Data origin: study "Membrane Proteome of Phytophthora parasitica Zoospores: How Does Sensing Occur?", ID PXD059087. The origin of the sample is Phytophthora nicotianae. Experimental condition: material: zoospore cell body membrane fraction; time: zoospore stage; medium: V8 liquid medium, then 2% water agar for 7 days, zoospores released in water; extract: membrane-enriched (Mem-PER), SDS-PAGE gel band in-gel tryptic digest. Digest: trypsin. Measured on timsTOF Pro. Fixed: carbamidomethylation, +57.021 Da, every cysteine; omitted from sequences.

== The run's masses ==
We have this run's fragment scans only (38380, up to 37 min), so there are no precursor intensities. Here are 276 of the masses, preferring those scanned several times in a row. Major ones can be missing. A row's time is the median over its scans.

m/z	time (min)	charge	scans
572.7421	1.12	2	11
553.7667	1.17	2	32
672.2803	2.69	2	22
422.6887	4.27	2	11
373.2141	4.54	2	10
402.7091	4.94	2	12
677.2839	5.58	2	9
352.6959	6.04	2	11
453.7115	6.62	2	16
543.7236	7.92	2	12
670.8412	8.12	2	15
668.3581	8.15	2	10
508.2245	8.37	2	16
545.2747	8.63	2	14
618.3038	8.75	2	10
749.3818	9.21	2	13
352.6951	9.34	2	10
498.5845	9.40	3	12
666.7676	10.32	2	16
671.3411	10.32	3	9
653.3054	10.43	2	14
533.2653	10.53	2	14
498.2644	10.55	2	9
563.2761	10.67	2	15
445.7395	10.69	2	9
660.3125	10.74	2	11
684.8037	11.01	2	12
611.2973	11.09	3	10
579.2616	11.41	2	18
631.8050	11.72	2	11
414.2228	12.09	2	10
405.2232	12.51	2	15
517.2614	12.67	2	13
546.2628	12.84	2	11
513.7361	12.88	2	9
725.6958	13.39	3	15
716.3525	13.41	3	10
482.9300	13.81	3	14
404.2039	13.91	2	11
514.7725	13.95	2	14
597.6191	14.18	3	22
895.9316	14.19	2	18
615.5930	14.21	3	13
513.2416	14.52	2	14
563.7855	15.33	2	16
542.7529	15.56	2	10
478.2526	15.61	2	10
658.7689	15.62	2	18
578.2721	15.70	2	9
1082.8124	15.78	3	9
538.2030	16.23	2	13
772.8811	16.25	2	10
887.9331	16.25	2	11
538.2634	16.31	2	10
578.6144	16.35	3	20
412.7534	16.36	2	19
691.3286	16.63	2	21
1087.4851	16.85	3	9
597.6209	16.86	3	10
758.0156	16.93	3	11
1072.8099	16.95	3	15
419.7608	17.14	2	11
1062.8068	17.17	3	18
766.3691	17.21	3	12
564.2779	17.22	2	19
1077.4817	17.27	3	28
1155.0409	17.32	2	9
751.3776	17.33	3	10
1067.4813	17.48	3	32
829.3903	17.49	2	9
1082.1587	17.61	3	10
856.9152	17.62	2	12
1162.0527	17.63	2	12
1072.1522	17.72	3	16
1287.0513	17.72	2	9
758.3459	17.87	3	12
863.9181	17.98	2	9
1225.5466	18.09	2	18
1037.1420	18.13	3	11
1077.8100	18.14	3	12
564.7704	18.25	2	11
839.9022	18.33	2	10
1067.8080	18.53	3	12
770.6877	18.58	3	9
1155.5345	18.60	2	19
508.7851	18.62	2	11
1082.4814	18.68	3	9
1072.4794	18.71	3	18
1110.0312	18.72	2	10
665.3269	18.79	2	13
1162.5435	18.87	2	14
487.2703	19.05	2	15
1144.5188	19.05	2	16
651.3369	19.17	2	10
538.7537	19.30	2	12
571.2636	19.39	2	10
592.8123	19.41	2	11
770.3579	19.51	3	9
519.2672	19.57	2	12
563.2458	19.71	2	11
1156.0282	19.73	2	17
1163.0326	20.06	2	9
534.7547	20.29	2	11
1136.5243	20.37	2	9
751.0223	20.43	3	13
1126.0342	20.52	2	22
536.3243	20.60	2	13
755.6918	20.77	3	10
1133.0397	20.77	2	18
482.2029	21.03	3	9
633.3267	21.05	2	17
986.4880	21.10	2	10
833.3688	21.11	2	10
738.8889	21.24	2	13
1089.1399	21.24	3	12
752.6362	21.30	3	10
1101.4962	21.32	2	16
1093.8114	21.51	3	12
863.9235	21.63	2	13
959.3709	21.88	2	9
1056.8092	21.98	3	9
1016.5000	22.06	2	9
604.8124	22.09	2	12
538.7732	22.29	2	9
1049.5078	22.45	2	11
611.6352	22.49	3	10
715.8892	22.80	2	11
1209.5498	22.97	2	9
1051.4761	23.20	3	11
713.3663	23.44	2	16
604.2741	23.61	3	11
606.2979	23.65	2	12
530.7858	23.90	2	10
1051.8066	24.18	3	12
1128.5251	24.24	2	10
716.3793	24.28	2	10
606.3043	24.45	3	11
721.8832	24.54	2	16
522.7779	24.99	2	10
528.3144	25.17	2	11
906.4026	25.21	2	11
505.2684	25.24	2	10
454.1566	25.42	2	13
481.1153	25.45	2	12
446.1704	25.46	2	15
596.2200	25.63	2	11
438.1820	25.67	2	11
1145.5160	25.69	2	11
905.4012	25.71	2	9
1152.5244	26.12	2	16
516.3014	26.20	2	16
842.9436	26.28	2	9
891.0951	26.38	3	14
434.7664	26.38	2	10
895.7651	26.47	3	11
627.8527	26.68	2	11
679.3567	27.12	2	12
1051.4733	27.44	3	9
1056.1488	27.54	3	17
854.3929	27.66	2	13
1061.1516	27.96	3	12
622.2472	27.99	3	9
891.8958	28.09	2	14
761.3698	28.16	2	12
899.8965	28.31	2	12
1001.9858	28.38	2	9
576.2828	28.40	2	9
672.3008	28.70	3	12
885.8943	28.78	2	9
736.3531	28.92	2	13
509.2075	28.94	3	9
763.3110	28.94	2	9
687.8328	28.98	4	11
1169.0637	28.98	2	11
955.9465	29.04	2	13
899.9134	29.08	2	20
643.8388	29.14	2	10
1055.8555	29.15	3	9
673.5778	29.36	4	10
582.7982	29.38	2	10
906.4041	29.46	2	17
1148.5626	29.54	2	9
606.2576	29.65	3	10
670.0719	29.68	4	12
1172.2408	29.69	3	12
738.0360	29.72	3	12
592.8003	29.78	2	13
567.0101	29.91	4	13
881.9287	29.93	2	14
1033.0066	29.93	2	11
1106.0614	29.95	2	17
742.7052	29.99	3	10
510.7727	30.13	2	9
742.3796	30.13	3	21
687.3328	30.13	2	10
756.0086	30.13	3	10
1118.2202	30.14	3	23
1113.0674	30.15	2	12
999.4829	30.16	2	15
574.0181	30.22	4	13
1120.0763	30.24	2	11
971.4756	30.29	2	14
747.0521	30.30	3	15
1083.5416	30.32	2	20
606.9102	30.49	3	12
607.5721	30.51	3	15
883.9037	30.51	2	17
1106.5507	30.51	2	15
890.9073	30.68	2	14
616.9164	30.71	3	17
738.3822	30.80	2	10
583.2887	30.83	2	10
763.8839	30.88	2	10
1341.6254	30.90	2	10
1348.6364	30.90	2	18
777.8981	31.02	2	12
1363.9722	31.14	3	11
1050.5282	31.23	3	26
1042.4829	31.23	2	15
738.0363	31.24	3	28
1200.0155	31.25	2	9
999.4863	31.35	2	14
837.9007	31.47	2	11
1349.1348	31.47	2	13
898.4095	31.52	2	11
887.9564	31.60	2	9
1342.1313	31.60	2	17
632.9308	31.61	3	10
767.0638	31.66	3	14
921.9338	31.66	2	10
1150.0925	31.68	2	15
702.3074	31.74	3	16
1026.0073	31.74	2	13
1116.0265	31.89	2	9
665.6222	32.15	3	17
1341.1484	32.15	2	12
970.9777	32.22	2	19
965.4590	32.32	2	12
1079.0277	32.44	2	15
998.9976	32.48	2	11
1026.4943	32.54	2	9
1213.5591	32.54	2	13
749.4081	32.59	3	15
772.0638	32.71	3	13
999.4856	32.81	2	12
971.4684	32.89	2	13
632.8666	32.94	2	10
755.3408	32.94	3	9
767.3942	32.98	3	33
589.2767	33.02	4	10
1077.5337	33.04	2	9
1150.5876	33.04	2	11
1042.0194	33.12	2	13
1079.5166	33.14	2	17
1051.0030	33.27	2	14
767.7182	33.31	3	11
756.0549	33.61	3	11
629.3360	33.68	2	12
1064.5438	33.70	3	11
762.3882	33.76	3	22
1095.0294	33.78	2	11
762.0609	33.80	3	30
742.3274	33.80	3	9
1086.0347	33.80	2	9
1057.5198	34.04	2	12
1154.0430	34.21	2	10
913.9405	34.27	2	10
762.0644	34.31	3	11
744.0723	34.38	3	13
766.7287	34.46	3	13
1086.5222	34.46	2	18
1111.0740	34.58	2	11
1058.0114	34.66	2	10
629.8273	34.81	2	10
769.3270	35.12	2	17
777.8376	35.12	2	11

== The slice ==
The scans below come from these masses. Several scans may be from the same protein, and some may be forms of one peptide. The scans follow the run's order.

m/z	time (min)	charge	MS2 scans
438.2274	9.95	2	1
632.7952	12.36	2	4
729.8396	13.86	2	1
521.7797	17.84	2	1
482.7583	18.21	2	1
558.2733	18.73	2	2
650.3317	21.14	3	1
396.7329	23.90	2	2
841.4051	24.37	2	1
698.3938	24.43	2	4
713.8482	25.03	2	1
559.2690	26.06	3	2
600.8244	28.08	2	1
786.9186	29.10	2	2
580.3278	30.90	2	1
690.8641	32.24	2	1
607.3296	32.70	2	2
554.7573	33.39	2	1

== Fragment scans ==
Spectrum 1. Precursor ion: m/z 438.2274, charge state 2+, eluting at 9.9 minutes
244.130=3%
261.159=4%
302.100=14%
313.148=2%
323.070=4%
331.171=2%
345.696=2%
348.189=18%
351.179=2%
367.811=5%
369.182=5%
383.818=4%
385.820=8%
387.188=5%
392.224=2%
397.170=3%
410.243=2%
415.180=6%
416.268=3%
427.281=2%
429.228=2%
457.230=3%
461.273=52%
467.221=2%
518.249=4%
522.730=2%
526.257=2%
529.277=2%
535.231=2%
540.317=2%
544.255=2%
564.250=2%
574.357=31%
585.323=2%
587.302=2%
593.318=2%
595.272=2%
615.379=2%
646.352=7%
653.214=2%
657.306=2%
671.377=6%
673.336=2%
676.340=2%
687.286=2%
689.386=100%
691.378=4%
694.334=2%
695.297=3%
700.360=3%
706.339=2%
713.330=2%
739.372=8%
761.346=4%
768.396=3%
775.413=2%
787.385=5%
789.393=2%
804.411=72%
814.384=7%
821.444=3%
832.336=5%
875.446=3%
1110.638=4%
Candidates:
  ADDLISNK (confidence 99%)
Annotated peaks: 261.159 y2, 348.189 y3, 461.273 y4, 574.357 y5, 689.386 y6, 804.411 y7, 302.100 b3, 415.180 b4, 244.130 y2-NH3, 671.377 y6-H2O, 787.385 y7-NH3, 397.170 b4-H2O, 387.188 a4, 429.228 parent-H2O(2+), 875.446 parent, 457.230 int DDLI

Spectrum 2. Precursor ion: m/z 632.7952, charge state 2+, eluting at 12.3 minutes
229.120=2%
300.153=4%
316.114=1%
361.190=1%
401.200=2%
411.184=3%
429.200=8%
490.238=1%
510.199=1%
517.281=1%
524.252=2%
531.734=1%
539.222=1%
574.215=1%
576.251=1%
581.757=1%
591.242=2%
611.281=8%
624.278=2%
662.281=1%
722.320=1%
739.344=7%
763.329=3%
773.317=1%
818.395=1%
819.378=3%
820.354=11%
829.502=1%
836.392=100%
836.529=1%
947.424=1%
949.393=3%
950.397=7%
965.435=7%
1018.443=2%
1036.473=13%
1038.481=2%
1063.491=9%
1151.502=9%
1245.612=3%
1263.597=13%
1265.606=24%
Candidates:
  IDAEPQSYDAR (confidence 99%)
Annotated peaks: 361.190 y3, 524.252 y4, 611.281 y5, 739.344 y6, 836.392 y7, 965.435 y8, 1036.473 y9, 1151.502 y10, 576.251 y10(2+), 229.120 b2, 300.153 b3, 429.200 b4, 722.320 y6-NH3, 818.395 y7-H2O, 819.378 y7-NH3, 947.424 y8-H2O, 411.184 b4-H2O, 624.278 parent-NH3(2+), 316.114 int DAE, 591.242 int PQSYD, 662.281 int PQSYDA

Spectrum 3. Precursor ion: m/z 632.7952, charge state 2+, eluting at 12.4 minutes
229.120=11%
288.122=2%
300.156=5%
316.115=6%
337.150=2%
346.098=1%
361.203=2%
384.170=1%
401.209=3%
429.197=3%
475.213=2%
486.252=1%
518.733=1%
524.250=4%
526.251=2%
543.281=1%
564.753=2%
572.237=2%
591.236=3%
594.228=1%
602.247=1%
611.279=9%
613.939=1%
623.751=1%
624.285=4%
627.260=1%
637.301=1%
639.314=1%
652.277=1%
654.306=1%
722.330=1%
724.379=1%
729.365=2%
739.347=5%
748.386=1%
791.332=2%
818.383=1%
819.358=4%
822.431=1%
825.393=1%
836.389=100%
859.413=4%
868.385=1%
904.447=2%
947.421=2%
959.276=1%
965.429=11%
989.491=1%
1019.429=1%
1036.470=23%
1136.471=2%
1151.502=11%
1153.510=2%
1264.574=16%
Same precursor as scan 2 and at about the same time. The peaks in common include that scan's b4, y4, y5, y6, y7, y8, y9 and y10.
Candidates:
  IDAEPQSYDAR (confidence 99%)
Annotated peaks: 524.250 y4, 611.279 y5, 739.347 y6, 836.389 y7, 965.429 y8, 1036.470 y9, 518.733 y9(2+), 1151.502 y10, 229.120 b2, 300.156 b3, 429.197 b4, 526.251 b5, 654.306 b6, 1019.429 b9, 818.383 y7-H2O, 819.358 y7-NH3, 947.421 y8-H2O, 624.285 parent-NH3(2+), 1264.574 parent, 316.115 int DAE

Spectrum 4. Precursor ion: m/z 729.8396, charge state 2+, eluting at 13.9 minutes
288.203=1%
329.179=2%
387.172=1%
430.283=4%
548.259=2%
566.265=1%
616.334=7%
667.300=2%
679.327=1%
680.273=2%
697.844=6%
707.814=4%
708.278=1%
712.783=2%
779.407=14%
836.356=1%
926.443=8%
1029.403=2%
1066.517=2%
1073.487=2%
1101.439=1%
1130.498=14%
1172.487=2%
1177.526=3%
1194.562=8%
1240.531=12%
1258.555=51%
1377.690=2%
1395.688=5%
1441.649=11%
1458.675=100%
Candidates:
  TVQGM(ox)M(ox)YGEAAIR (confidence 99%)
Annotated peaks: 288.203 y2, 430.283 y4, 616.334 y6, 779.407 y7, 926.443 y8, 1073.487 y9, 1130.498 y10, 1258.555 y11, 679.327 y12(2+), 329.179 b3, 680.273 b6, 1029.403 b9, 1194.562 y11-CH4SO, 1240.531 y11-H2O, 836.356 b8-CH4SO, 697.844 parent-CH4SO(2+), 1458.675 parent

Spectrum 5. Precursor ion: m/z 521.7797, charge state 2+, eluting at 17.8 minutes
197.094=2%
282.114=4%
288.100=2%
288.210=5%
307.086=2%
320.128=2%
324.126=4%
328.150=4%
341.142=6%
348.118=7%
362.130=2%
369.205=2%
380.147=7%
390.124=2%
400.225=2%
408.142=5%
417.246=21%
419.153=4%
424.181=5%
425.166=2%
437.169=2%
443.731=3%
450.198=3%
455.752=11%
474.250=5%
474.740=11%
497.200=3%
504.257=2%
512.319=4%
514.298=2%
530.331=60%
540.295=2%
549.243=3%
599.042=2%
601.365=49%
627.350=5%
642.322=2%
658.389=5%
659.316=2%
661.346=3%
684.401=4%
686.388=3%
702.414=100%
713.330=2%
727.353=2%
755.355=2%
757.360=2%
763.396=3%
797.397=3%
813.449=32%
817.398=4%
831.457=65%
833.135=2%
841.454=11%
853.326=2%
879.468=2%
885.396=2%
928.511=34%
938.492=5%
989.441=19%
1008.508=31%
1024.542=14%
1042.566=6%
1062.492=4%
Candidates:
  NPETAIELR (confidence 99%)
Annotated peaks: 417.246 y3, 530.331 y4, 601.365 y5, 702.414 y6, 831.457 y7, 928.511 y8, 341.142 b3, 755.355 b7, 400.225 y3-NH3, 512.319 y4-H2O, 684.401 y6-H2O, 813.449 y7-H2O, 455.752 y8-H2O(2+), 424.181 b4-H2O, 425.166 b4-NH3, 328.150 int PET

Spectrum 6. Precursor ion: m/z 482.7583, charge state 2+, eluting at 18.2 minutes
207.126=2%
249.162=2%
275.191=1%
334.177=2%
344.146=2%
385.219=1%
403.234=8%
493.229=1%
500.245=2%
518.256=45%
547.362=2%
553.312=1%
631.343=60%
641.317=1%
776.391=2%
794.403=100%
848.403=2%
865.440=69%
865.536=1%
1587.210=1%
Candidates:
  VAYIDEVR (confidence 99%)
Annotated peaks: 403.234 y3, 518.256 y4, 631.343 y5, 794.403 y6, 865.440 y7, 334.177 b3, 385.219 y3-H2O, 500.245 y4-H2O, 776.391 y6-H2O, 848.403 y7-NH3, 344.146 int DEV

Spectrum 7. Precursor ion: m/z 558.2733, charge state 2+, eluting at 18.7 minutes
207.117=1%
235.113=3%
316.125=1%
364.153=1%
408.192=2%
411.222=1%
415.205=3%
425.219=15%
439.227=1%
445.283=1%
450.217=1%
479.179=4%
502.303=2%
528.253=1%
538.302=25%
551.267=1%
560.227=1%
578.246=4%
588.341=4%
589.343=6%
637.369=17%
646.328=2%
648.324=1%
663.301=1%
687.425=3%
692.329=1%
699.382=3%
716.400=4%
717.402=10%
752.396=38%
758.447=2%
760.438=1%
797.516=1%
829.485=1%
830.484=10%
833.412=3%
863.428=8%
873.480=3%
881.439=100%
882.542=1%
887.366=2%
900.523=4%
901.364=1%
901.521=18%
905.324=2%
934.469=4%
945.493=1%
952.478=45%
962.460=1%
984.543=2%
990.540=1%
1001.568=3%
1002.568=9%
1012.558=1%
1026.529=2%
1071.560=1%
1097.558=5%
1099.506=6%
Candidates:
  YAEDVLYSR (confidence 99%)
Annotated peaks: 425.219 y3, 538.302 y4, 637.369 y5, 752.396 y6, 881.439 y7, 952.478 y8, 364.153 b3, 479.179 b4, 578.246 b5, 408.192 y3-NH3, 863.428 y7-H2O, 934.469 y8-H2O

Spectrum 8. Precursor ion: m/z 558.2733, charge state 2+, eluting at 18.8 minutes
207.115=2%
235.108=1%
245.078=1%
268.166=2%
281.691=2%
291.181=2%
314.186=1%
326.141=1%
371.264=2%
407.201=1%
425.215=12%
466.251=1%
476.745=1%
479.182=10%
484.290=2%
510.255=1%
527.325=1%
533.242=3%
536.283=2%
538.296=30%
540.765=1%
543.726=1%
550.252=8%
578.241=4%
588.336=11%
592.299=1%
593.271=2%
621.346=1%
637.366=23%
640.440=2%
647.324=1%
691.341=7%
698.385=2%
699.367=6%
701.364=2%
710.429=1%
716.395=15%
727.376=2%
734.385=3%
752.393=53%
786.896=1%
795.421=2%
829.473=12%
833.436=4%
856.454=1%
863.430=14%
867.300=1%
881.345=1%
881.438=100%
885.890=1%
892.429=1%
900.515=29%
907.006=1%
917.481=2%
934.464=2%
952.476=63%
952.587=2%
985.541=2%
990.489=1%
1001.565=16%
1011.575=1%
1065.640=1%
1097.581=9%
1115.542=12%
Same precursor as scan 7 and at about the same time. Recurring here: that scan's b4, b5, y3, y4, y5, y6, y7 and y8.
Candidates:
  YAEDVLYSR (confidence 99%)
Annotated peaks: 425.215 y3, 538.296 y4, 637.366 y5, 752.393 y6, 881.438 y7, 952.476 y8, 476.745 y8(2+), 235.108 b2, 479.182 b4, 578.241 b5, 691.341 b6, 407.201 y3-H2O, 734.385 y6-H2O, 863.430 y7-H2O, 934.464 y8-H2O, 207.115 a2, 550.252 a5, 1115.542 parent, 245.078 int ED

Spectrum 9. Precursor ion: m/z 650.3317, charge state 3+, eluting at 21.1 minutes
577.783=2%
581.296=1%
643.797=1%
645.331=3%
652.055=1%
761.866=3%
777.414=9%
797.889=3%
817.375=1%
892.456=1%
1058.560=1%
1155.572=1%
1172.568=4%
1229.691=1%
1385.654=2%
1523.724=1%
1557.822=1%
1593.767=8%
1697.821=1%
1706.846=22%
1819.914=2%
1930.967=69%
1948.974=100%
Candidates:
  EILAHVHEQDPVFAESK (confidence 99%)
Annotated peaks: 581.296 y5, 777.414 y7, 892.456 y8, 643.797 y11(2+), 1385.654 y12, 761.866 y13(2+), 1593.767 y14, 1706.846 y15, 1819.914 y16, 1172.568 b10, 577.783 b10-H2O(2+), 1697.821 b15-H2O, 1948.974 parent

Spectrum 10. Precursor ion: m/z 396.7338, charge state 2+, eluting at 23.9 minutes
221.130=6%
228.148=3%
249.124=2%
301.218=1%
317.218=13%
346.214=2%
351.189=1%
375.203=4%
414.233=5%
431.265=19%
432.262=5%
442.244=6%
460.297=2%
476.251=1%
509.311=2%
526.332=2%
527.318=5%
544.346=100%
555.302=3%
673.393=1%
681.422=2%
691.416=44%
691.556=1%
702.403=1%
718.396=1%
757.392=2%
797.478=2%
Candidates:
  TFLNLGK (confidence 98%)
Annotated peaks: 317.218 y3, 431.265 y4, 544.346 y5, 691.416 y6, 346.214 y6(2+), 249.124 b2, 476.251 b4, 414.233 y4-NH3, 527.318 y5-NH3, 221.130 a2, 375.203 int FLN

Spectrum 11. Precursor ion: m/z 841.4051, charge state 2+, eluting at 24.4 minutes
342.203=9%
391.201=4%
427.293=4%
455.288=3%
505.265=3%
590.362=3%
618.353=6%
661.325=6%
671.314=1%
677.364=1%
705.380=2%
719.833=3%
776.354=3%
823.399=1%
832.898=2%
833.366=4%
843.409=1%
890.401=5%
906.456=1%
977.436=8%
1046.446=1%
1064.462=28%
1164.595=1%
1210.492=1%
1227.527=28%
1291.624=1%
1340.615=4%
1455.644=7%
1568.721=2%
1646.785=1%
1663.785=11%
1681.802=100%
Candidates:
  ILDIYSSNDGNVSER (confidence 99%)
Annotated peaks: 391.201 y3, 661.325 y6, 776.354 y7, 890.401 y8, 977.436 y9, 1064.462 y10, 1227.527 y11, 1340.615 y12, 1455.644 y13, 1568.721 y14, 342.203 b3, 455.288 b4, 618.353 b5, 705.380 b6, 906.456 b8, 1291.624 b12, 1046.446 y10-H2O, 1210.492 y11-NH3, 427.293 a4, 832.898 parent-NH3(2+), 1681.802 parent, 505.265 int LDIY

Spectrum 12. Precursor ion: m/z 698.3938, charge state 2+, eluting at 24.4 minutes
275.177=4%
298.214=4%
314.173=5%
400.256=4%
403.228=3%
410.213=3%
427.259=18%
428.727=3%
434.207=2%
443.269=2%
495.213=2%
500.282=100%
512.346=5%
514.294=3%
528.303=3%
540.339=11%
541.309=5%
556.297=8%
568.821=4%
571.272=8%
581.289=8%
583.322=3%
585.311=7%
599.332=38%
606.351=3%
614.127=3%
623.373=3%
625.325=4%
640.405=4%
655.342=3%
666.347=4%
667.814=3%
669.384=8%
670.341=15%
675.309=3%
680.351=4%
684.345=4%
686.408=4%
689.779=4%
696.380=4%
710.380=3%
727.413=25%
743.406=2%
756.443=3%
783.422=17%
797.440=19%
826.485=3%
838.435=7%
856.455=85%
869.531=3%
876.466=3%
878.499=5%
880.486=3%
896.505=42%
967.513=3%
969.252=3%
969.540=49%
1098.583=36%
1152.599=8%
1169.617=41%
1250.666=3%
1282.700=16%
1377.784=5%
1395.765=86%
Candidates:
  LLAEIEQVPQQK (confidence 99%)
Annotated peaks: 403.228 y3, 500.282 y4, 727.413 y6, 856.455 y7, 428.727 y7(2+), 969.540 y8, 1098.583 y9, 1169.617 y10, 585.311 y10(2+), 1282.700 y11, 298.214 b3, 427.259 b4, 540.339 b5, 669.384 b6, 797.440 b7, 896.505 b8, 710.380 y6-NH3, 838.435 y7-H2O, 1152.599 y10-NH3, 878.499 b8-H2O, 512.346 a5, 314.173 int LAE

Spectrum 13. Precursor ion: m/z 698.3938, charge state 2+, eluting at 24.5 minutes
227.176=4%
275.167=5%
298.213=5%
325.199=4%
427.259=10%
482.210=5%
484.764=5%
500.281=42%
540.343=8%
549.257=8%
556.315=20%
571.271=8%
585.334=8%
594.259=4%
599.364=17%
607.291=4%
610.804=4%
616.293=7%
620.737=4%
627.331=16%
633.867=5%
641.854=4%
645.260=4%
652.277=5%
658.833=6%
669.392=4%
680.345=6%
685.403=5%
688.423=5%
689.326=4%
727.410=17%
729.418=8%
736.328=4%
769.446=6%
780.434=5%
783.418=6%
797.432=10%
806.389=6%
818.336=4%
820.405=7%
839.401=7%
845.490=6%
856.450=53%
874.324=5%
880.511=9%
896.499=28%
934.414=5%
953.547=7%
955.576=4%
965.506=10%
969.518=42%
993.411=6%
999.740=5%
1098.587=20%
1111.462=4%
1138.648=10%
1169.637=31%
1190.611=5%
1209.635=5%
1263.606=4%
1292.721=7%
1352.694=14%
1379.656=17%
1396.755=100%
The same precursor as scan 12 and at about the same time. Shared peaks include that scan's b7, b8, y4, y6, y7, y8, y9 and y10.
Candidates:
  LLAEIEQVPQQK (confidence 99%)
Annotated peaks: 275.167 y2, 500.281 y4, 727.410 y6, 856.450 y7, 969.518 y8, 1098.587 y9, 1169.637 y10, 641.854 y11(2+), 227.176 b2, 298.213 b3, 427.259 b4, 540.343 b5, 669.392 b6, 797.432 b7, 896.499 b8, 769.446 a7

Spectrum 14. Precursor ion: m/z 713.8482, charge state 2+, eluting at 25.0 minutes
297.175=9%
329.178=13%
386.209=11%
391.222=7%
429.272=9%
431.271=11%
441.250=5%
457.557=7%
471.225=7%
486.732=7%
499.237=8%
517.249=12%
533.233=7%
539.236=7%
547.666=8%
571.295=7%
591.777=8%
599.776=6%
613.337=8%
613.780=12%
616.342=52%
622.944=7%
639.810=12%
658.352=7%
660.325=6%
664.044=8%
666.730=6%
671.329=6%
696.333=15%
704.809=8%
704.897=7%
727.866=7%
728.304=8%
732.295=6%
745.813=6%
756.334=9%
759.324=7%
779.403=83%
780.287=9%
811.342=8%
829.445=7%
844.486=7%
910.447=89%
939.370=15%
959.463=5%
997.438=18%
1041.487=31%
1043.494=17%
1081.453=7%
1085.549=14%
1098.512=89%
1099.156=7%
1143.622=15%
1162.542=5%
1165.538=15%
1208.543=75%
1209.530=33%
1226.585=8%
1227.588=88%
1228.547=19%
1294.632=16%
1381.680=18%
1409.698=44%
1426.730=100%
Relative to scan 4, the neutral mass is about 31.98 Da lighter. The peaks in common include that scan's b3, y6 and y7. Moved by the same mass: that scan's y9 to 1041.487, y10 to 1098.512, y11 to 1226.585.
Candidates:
  TVQGMMYGEAAIR (confidence 99%)
Annotated peaks: 616.342 y6, 779.403 y7, 910.447 y8, 1041.487 y9, 1098.512 y10, 1226.585 y11, 613.780 y11(2+), 329.178 b3, 386.209 b4, 517.249 b5, 811.342 b7, 1208.543 y11-H2O, 1209.530 y11-NH3, 499.237 b5-H2O

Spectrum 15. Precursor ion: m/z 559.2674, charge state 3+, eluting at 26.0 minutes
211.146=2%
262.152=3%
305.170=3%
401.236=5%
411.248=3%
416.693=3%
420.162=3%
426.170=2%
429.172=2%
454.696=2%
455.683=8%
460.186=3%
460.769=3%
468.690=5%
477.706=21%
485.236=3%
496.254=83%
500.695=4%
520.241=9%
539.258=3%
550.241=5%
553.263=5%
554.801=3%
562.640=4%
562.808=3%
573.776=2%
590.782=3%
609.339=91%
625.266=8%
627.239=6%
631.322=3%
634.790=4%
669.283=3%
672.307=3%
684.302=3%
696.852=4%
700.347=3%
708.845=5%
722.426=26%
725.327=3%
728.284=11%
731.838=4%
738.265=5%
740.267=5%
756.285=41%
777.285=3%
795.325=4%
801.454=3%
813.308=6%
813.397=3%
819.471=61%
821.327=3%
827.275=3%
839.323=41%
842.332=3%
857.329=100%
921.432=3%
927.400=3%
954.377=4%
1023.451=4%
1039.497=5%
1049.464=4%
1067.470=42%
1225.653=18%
Candidates:
  TSAHDDETPLLSFSR (confidence 99%)
Annotated peaks: 262.152 y2, 496.254 y4, 609.339 y5, 305.170 y5(2+), 722.426 y6, 819.471 y7, 460.769 y8(2+), 708.845 y12(2+), 627.239 b6, 756.285 b7, 857.329 b8, 429.172 b8(2+), 954.377 b9, 1067.470 b10, 590.782 b11(2+), 401.236 y7-H2O(2+), 738.265 b7-H2O, 839.323 b8-H2O, 420.162 b8-H2O(2+), 468.690 b9-H2O(2+), 1049.464 b10-H2O, 728.284 a7, 553.263 parent-H2O(3+), 211.146 int PL

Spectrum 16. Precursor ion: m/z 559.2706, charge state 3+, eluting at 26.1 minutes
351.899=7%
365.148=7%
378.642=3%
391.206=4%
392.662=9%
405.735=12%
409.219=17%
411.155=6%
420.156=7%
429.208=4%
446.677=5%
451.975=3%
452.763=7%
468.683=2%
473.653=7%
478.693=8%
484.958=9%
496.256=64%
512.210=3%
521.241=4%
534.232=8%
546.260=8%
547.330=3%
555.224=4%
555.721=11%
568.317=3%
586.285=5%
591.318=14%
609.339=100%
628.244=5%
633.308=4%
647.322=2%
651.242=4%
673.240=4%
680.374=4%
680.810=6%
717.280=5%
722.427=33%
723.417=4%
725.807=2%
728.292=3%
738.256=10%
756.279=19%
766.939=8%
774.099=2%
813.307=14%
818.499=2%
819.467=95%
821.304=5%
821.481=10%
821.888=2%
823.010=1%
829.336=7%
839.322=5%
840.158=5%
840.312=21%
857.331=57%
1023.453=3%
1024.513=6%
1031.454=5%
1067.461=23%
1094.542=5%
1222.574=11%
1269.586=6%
Same precursor as scan 15 and at about the same time. Recurring here: that scan's b7, b8, b10, y4, y5, y6 and y7.
Candidates:
  TSAHDDETPLLSFSR (confidence 99%)
Annotated peaks: 409.219 y3, 496.256 y4, 609.339 y5, 722.427 y6, 819.467 y7, 512.210 b5, 756.279 b7, 378.642 b7(2+), 857.331 b8, 1067.461 b10, 534.232 b10(2+), 391.206 y3-H2O, 591.318 y5-H2O, 738.256 b7-H2O, 839.322 b8-H2O, 420.156 b8-H2O(2+), 468.683 b9-H2O(2+), 829.336 a8

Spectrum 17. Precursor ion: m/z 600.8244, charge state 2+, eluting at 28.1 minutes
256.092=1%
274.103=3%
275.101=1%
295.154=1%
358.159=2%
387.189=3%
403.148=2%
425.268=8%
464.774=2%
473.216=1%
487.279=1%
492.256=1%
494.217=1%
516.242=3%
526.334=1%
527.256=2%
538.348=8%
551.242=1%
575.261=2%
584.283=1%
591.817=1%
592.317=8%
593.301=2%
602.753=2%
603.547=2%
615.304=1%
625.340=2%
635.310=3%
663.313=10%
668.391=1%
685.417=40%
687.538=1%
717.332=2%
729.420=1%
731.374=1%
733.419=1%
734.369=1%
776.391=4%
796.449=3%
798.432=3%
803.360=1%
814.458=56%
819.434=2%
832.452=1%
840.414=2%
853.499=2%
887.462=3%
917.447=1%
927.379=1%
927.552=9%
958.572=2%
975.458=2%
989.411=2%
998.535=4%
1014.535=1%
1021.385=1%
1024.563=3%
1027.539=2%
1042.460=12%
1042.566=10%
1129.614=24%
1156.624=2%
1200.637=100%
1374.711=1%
Candidates:
  ASDIEFLLHR (confidence 99%)
Annotated peaks: 425.268 y3, 538.348 y4, 685.417 y5, 814.458 y6, 927.552 y7, 1042.566 y8, 1129.614 y9, 274.103 b3, 387.189 b4, 776.391 b7, 295.154 y2-NH3, 668.391 y5-NH3, 796.449 y6-H2O, 1024.563 y8-H2O, 256.092 b3-H2O, 591.817 parent-H2O(2+), 592.317 parent-NH3(2+), 1200.637 parent

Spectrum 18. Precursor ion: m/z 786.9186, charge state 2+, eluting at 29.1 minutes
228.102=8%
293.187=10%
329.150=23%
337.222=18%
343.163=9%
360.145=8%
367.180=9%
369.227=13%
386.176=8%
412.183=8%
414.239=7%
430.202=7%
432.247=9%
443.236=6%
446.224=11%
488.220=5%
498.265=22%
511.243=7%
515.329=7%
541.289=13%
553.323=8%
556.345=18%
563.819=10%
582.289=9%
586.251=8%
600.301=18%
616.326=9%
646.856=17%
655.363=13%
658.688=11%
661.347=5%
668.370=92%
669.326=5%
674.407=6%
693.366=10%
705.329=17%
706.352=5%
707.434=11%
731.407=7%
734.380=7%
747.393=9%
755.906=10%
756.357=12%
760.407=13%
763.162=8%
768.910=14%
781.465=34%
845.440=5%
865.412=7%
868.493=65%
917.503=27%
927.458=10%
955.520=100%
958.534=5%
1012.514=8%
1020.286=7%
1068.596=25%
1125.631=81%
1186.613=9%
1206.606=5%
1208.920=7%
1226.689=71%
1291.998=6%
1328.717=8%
Candidates:
  SASTTGLSSLGLEPPR (confidence 99%)
Annotated peaks: 369.227 y3, 498.265 y4, 668.370 y6, 781.465 y7, 868.493 y8, 955.520 y9, 1068.596 y10, 1125.631 y11, 1226.689 y12, 705.329 b8, 655.363 y13-H2O(2+), 734.380 y15-H2O(2+), 228.102 b3-H2O, 329.150 b4-H2O, 600.301 b7-H2O, 1186.613 b13-H2O

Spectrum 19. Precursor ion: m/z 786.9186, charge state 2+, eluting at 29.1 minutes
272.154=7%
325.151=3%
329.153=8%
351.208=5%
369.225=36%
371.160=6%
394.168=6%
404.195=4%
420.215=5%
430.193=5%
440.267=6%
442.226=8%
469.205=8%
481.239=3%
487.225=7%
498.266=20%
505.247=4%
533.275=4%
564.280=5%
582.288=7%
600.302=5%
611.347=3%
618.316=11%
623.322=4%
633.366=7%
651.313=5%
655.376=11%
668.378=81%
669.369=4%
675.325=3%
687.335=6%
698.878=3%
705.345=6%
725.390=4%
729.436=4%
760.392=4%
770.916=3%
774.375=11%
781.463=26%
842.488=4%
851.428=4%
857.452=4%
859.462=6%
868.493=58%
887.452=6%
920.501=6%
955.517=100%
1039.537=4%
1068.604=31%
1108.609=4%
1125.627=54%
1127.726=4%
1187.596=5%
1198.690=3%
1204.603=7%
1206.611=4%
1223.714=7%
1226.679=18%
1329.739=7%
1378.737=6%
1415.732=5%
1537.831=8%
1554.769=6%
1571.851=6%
Same precursor as scan 18 and at about the same time. Shared peaks include that scan's y4, y6, y7, y8, y9, y10, y11 and y12.
Candidates:
  SASTTGLSSLGLEPPR (confidence 99%)
Annotated peaks: 369.225 y3, 498.266 y4, 611.347 y5, 668.378 y6, 781.463 y7, 868.493 y8, 955.517 y9, 1068.604 y10, 1125.627 y11, 1226.679 y12, 618.316 b7, 705.345 b8, 1204.603 b13, 481.239 y4-NH3, 1108.609 y11-NH3, 698.878 y14-H2O(2+), 430.193 b5-H2O, 600.302 b7-H2O, 687.335 b8-H2O, 774.375 b9-H2O, 887.452 b10-H2O

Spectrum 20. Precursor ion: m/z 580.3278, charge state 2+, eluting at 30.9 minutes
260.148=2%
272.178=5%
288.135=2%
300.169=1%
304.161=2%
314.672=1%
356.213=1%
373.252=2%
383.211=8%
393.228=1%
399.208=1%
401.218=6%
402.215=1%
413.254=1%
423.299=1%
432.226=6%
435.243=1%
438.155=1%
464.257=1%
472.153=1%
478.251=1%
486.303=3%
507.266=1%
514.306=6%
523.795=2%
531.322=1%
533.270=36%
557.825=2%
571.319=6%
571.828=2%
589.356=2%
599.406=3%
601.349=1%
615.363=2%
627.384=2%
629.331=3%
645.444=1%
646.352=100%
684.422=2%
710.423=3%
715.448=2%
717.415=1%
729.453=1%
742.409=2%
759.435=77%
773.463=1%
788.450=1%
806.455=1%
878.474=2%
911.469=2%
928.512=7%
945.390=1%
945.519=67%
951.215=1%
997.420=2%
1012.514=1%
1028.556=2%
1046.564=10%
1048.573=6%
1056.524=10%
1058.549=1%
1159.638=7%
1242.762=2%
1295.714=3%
Candidates:
  LTWILTQER (confidence 99%)
Annotated peaks: 304.161 y2, 432.226 y3, 533.270 y4, 646.352 y5, 759.435 y6, 945.519 y7, 1046.564 y8, 523.795 y8(2+), 401.218 b3, 514.306 b4, 627.384 b5, 629.331 y5-NH3, 314.672 y5-H2O(2+), 742.409 y6-NH3, 464.257 y7-H2O(2+), 1028.556 y8-H2O, 383.211 b3-H2O, 710.423 b6-H2O, 571.319 parent-H2O(2+), 272.178 int WI-CO, 288.135 int TW, 300.169 int WI, 413.254 int WIL

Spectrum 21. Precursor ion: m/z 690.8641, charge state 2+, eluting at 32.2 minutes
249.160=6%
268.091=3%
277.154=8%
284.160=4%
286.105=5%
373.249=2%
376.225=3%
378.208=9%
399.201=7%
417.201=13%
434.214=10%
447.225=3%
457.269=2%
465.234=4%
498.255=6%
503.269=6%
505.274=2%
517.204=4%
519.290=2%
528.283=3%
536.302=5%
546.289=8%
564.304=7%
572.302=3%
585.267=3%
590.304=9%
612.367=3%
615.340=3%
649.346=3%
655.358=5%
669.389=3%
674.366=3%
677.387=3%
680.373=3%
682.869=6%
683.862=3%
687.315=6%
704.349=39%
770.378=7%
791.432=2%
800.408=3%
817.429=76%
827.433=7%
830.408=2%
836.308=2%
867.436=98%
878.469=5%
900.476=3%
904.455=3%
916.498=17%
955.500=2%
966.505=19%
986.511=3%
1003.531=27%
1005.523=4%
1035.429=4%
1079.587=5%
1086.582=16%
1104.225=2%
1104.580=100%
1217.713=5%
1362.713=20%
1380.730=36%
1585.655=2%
Candidates:
  YITSVLNSWAAR (confidence 99%)
Annotated peaks: 503.269 y4, 590.304 y5, 704.349 y6, 817.429 y7, 916.498 y8, 1003.531 y9, 1104.580 y10, 277.154 b2, 378.208 b3, 465.234 b4, 564.304 b5, 677.387 b6, 791.432 b7, 878.469 b8, 572.302 y5-H2O, 687.315 y6-NH3, 800.408 y7-NH3, 986.511 y9-NH3, 1086.582 y10-H2O, 447.225 b4-H2O, 546.289 b5-H2O, 249.160 a2, 1380.730 parent

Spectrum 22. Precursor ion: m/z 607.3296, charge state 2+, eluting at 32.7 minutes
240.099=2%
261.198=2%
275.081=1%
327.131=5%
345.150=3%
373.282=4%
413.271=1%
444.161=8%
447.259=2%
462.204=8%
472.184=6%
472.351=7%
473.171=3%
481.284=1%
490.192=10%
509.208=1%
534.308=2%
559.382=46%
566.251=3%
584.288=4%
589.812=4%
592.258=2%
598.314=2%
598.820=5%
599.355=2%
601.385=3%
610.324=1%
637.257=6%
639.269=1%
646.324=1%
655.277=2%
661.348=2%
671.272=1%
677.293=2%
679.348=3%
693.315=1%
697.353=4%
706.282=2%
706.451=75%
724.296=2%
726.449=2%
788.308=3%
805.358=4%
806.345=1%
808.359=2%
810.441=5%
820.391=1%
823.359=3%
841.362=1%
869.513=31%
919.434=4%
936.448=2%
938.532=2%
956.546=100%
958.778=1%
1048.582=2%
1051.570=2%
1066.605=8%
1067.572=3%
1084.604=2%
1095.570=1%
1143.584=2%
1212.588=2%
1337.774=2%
Candidates:
  EQSYFSVLIK (confidence 99%)
Annotated peaks: 373.282 y3, 472.351 y4, 559.382 y5, 706.451 y6, 869.513 y7, 956.546 y8, 1084.604 y9, 655.277 b5, 938.532 y8-H2O, 1067.572 y9-NH3, 240.099 b2-H2O, 327.131 b3-H2O, 490.192 b4-H2O, 637.257 b5-H2O, 724.296 b6-H2O, 823.359 b7-H2O, 936.448 b8-H2O, 598.820 parent-NH3(2+), 447.259 int FSVL

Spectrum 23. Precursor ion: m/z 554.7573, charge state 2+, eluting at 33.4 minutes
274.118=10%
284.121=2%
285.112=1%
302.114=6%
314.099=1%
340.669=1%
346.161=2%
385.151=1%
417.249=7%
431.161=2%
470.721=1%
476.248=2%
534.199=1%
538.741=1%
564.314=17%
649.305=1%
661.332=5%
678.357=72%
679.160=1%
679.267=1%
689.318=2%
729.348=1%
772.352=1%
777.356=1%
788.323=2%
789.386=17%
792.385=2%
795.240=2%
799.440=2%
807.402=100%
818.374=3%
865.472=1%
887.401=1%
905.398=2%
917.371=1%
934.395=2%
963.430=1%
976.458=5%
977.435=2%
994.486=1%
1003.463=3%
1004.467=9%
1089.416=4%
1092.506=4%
Candidates:
  DWENFLER (confidence 99%)
Annotated peaks: 417.249 y3, 564.314 y4, 678.357 y5, 807.402 y6, 302.114 b2, 431.161 b3, 934.395 b7, 661.332 y5-NH3, 789.386 y6-H2O, 976.458 y7-NH3, 788.323 b6-NH3, 917.371 b7-NH3, 274.118 a2

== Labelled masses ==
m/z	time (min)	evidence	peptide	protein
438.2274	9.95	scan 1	ADDLISNK	1,3-beta-glucan synthase (W2MQK8)
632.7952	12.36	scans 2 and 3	IDAEPQSYDAR	1,3-beta-glucan synthase (W2MQK8)
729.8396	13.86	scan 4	TVQGM(ox)M(ox)YGEAAIR	1,3-beta-glucan synthase (W2MQK8)
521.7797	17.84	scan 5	NPETAIELR	1,3-beta-glucan synthase (W2MQK8)
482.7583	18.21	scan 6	VAYIDEVR	1,3-beta-glucan synthase (W2MQK8)
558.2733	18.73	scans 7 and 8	YAEDVLYSR	1,3-beta-glucan synthase (W2MQK8)
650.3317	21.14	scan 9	EILAHVHEQDPVFAESK	1,3-beta-glucan synthase (W2MQK8)
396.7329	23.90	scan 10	TFLNLGK	1,3-beta-glucan synthase (W2MQK8)
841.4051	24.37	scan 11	ILDIYSSNDGNVSER	1,3-beta-glucan synthase (W2MQK8)
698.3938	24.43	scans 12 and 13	LLAEIEQVPQQK	1,3-beta-glucan synthase (W2MQK8)
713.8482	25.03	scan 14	TVQGMMYGEAAIR	1,3-beta-glucan synthase (W2MQK8)
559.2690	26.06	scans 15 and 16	TSAHDDETPLLSFSR	1,3-beta-glucan synthase (W2MQK8)
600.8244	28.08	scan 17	ASDIEFLLHR	1,3-beta-glucan synthase (W2MQK8)
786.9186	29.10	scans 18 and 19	SASTTGLSSLGLEPPR	1,3-beta-glucan synthase (W2MQK8)
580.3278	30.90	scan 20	LTWILTQER	1,3-beta-glucan synthase (W2MQK8)
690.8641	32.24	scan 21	YITSVLNSWAAR	1,3-beta-glucan synthase (W2MQK8)
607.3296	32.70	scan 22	EQSYFSVLIK	1,3-beta-glucan synthase (W2MQK8)
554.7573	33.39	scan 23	DWENFLER	1,3-beta-glucan synthase (W2MQK8)

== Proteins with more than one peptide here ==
- Scans 1, 2, 3, 4, 5, 6, 7, 8, 9, 10, 11, 12, 13, 14, 15, 16, 17, 18, 19, 20, 21, 22 and 23: 17 peptides of 1,3-beta-glucan synthase (L914_15783, W2MQK8). These scans cover residues 1297-1311, 1343-1350, 1385-1399, 1444-1455, 1524-1539, 1584-1607, 1613-1621, 1659-1669, 1702-1710, 1735-1742, 1752-1760, 1773-1797, 1826-1835, 1841-1848 and 1854-1863 of its 2647 residues.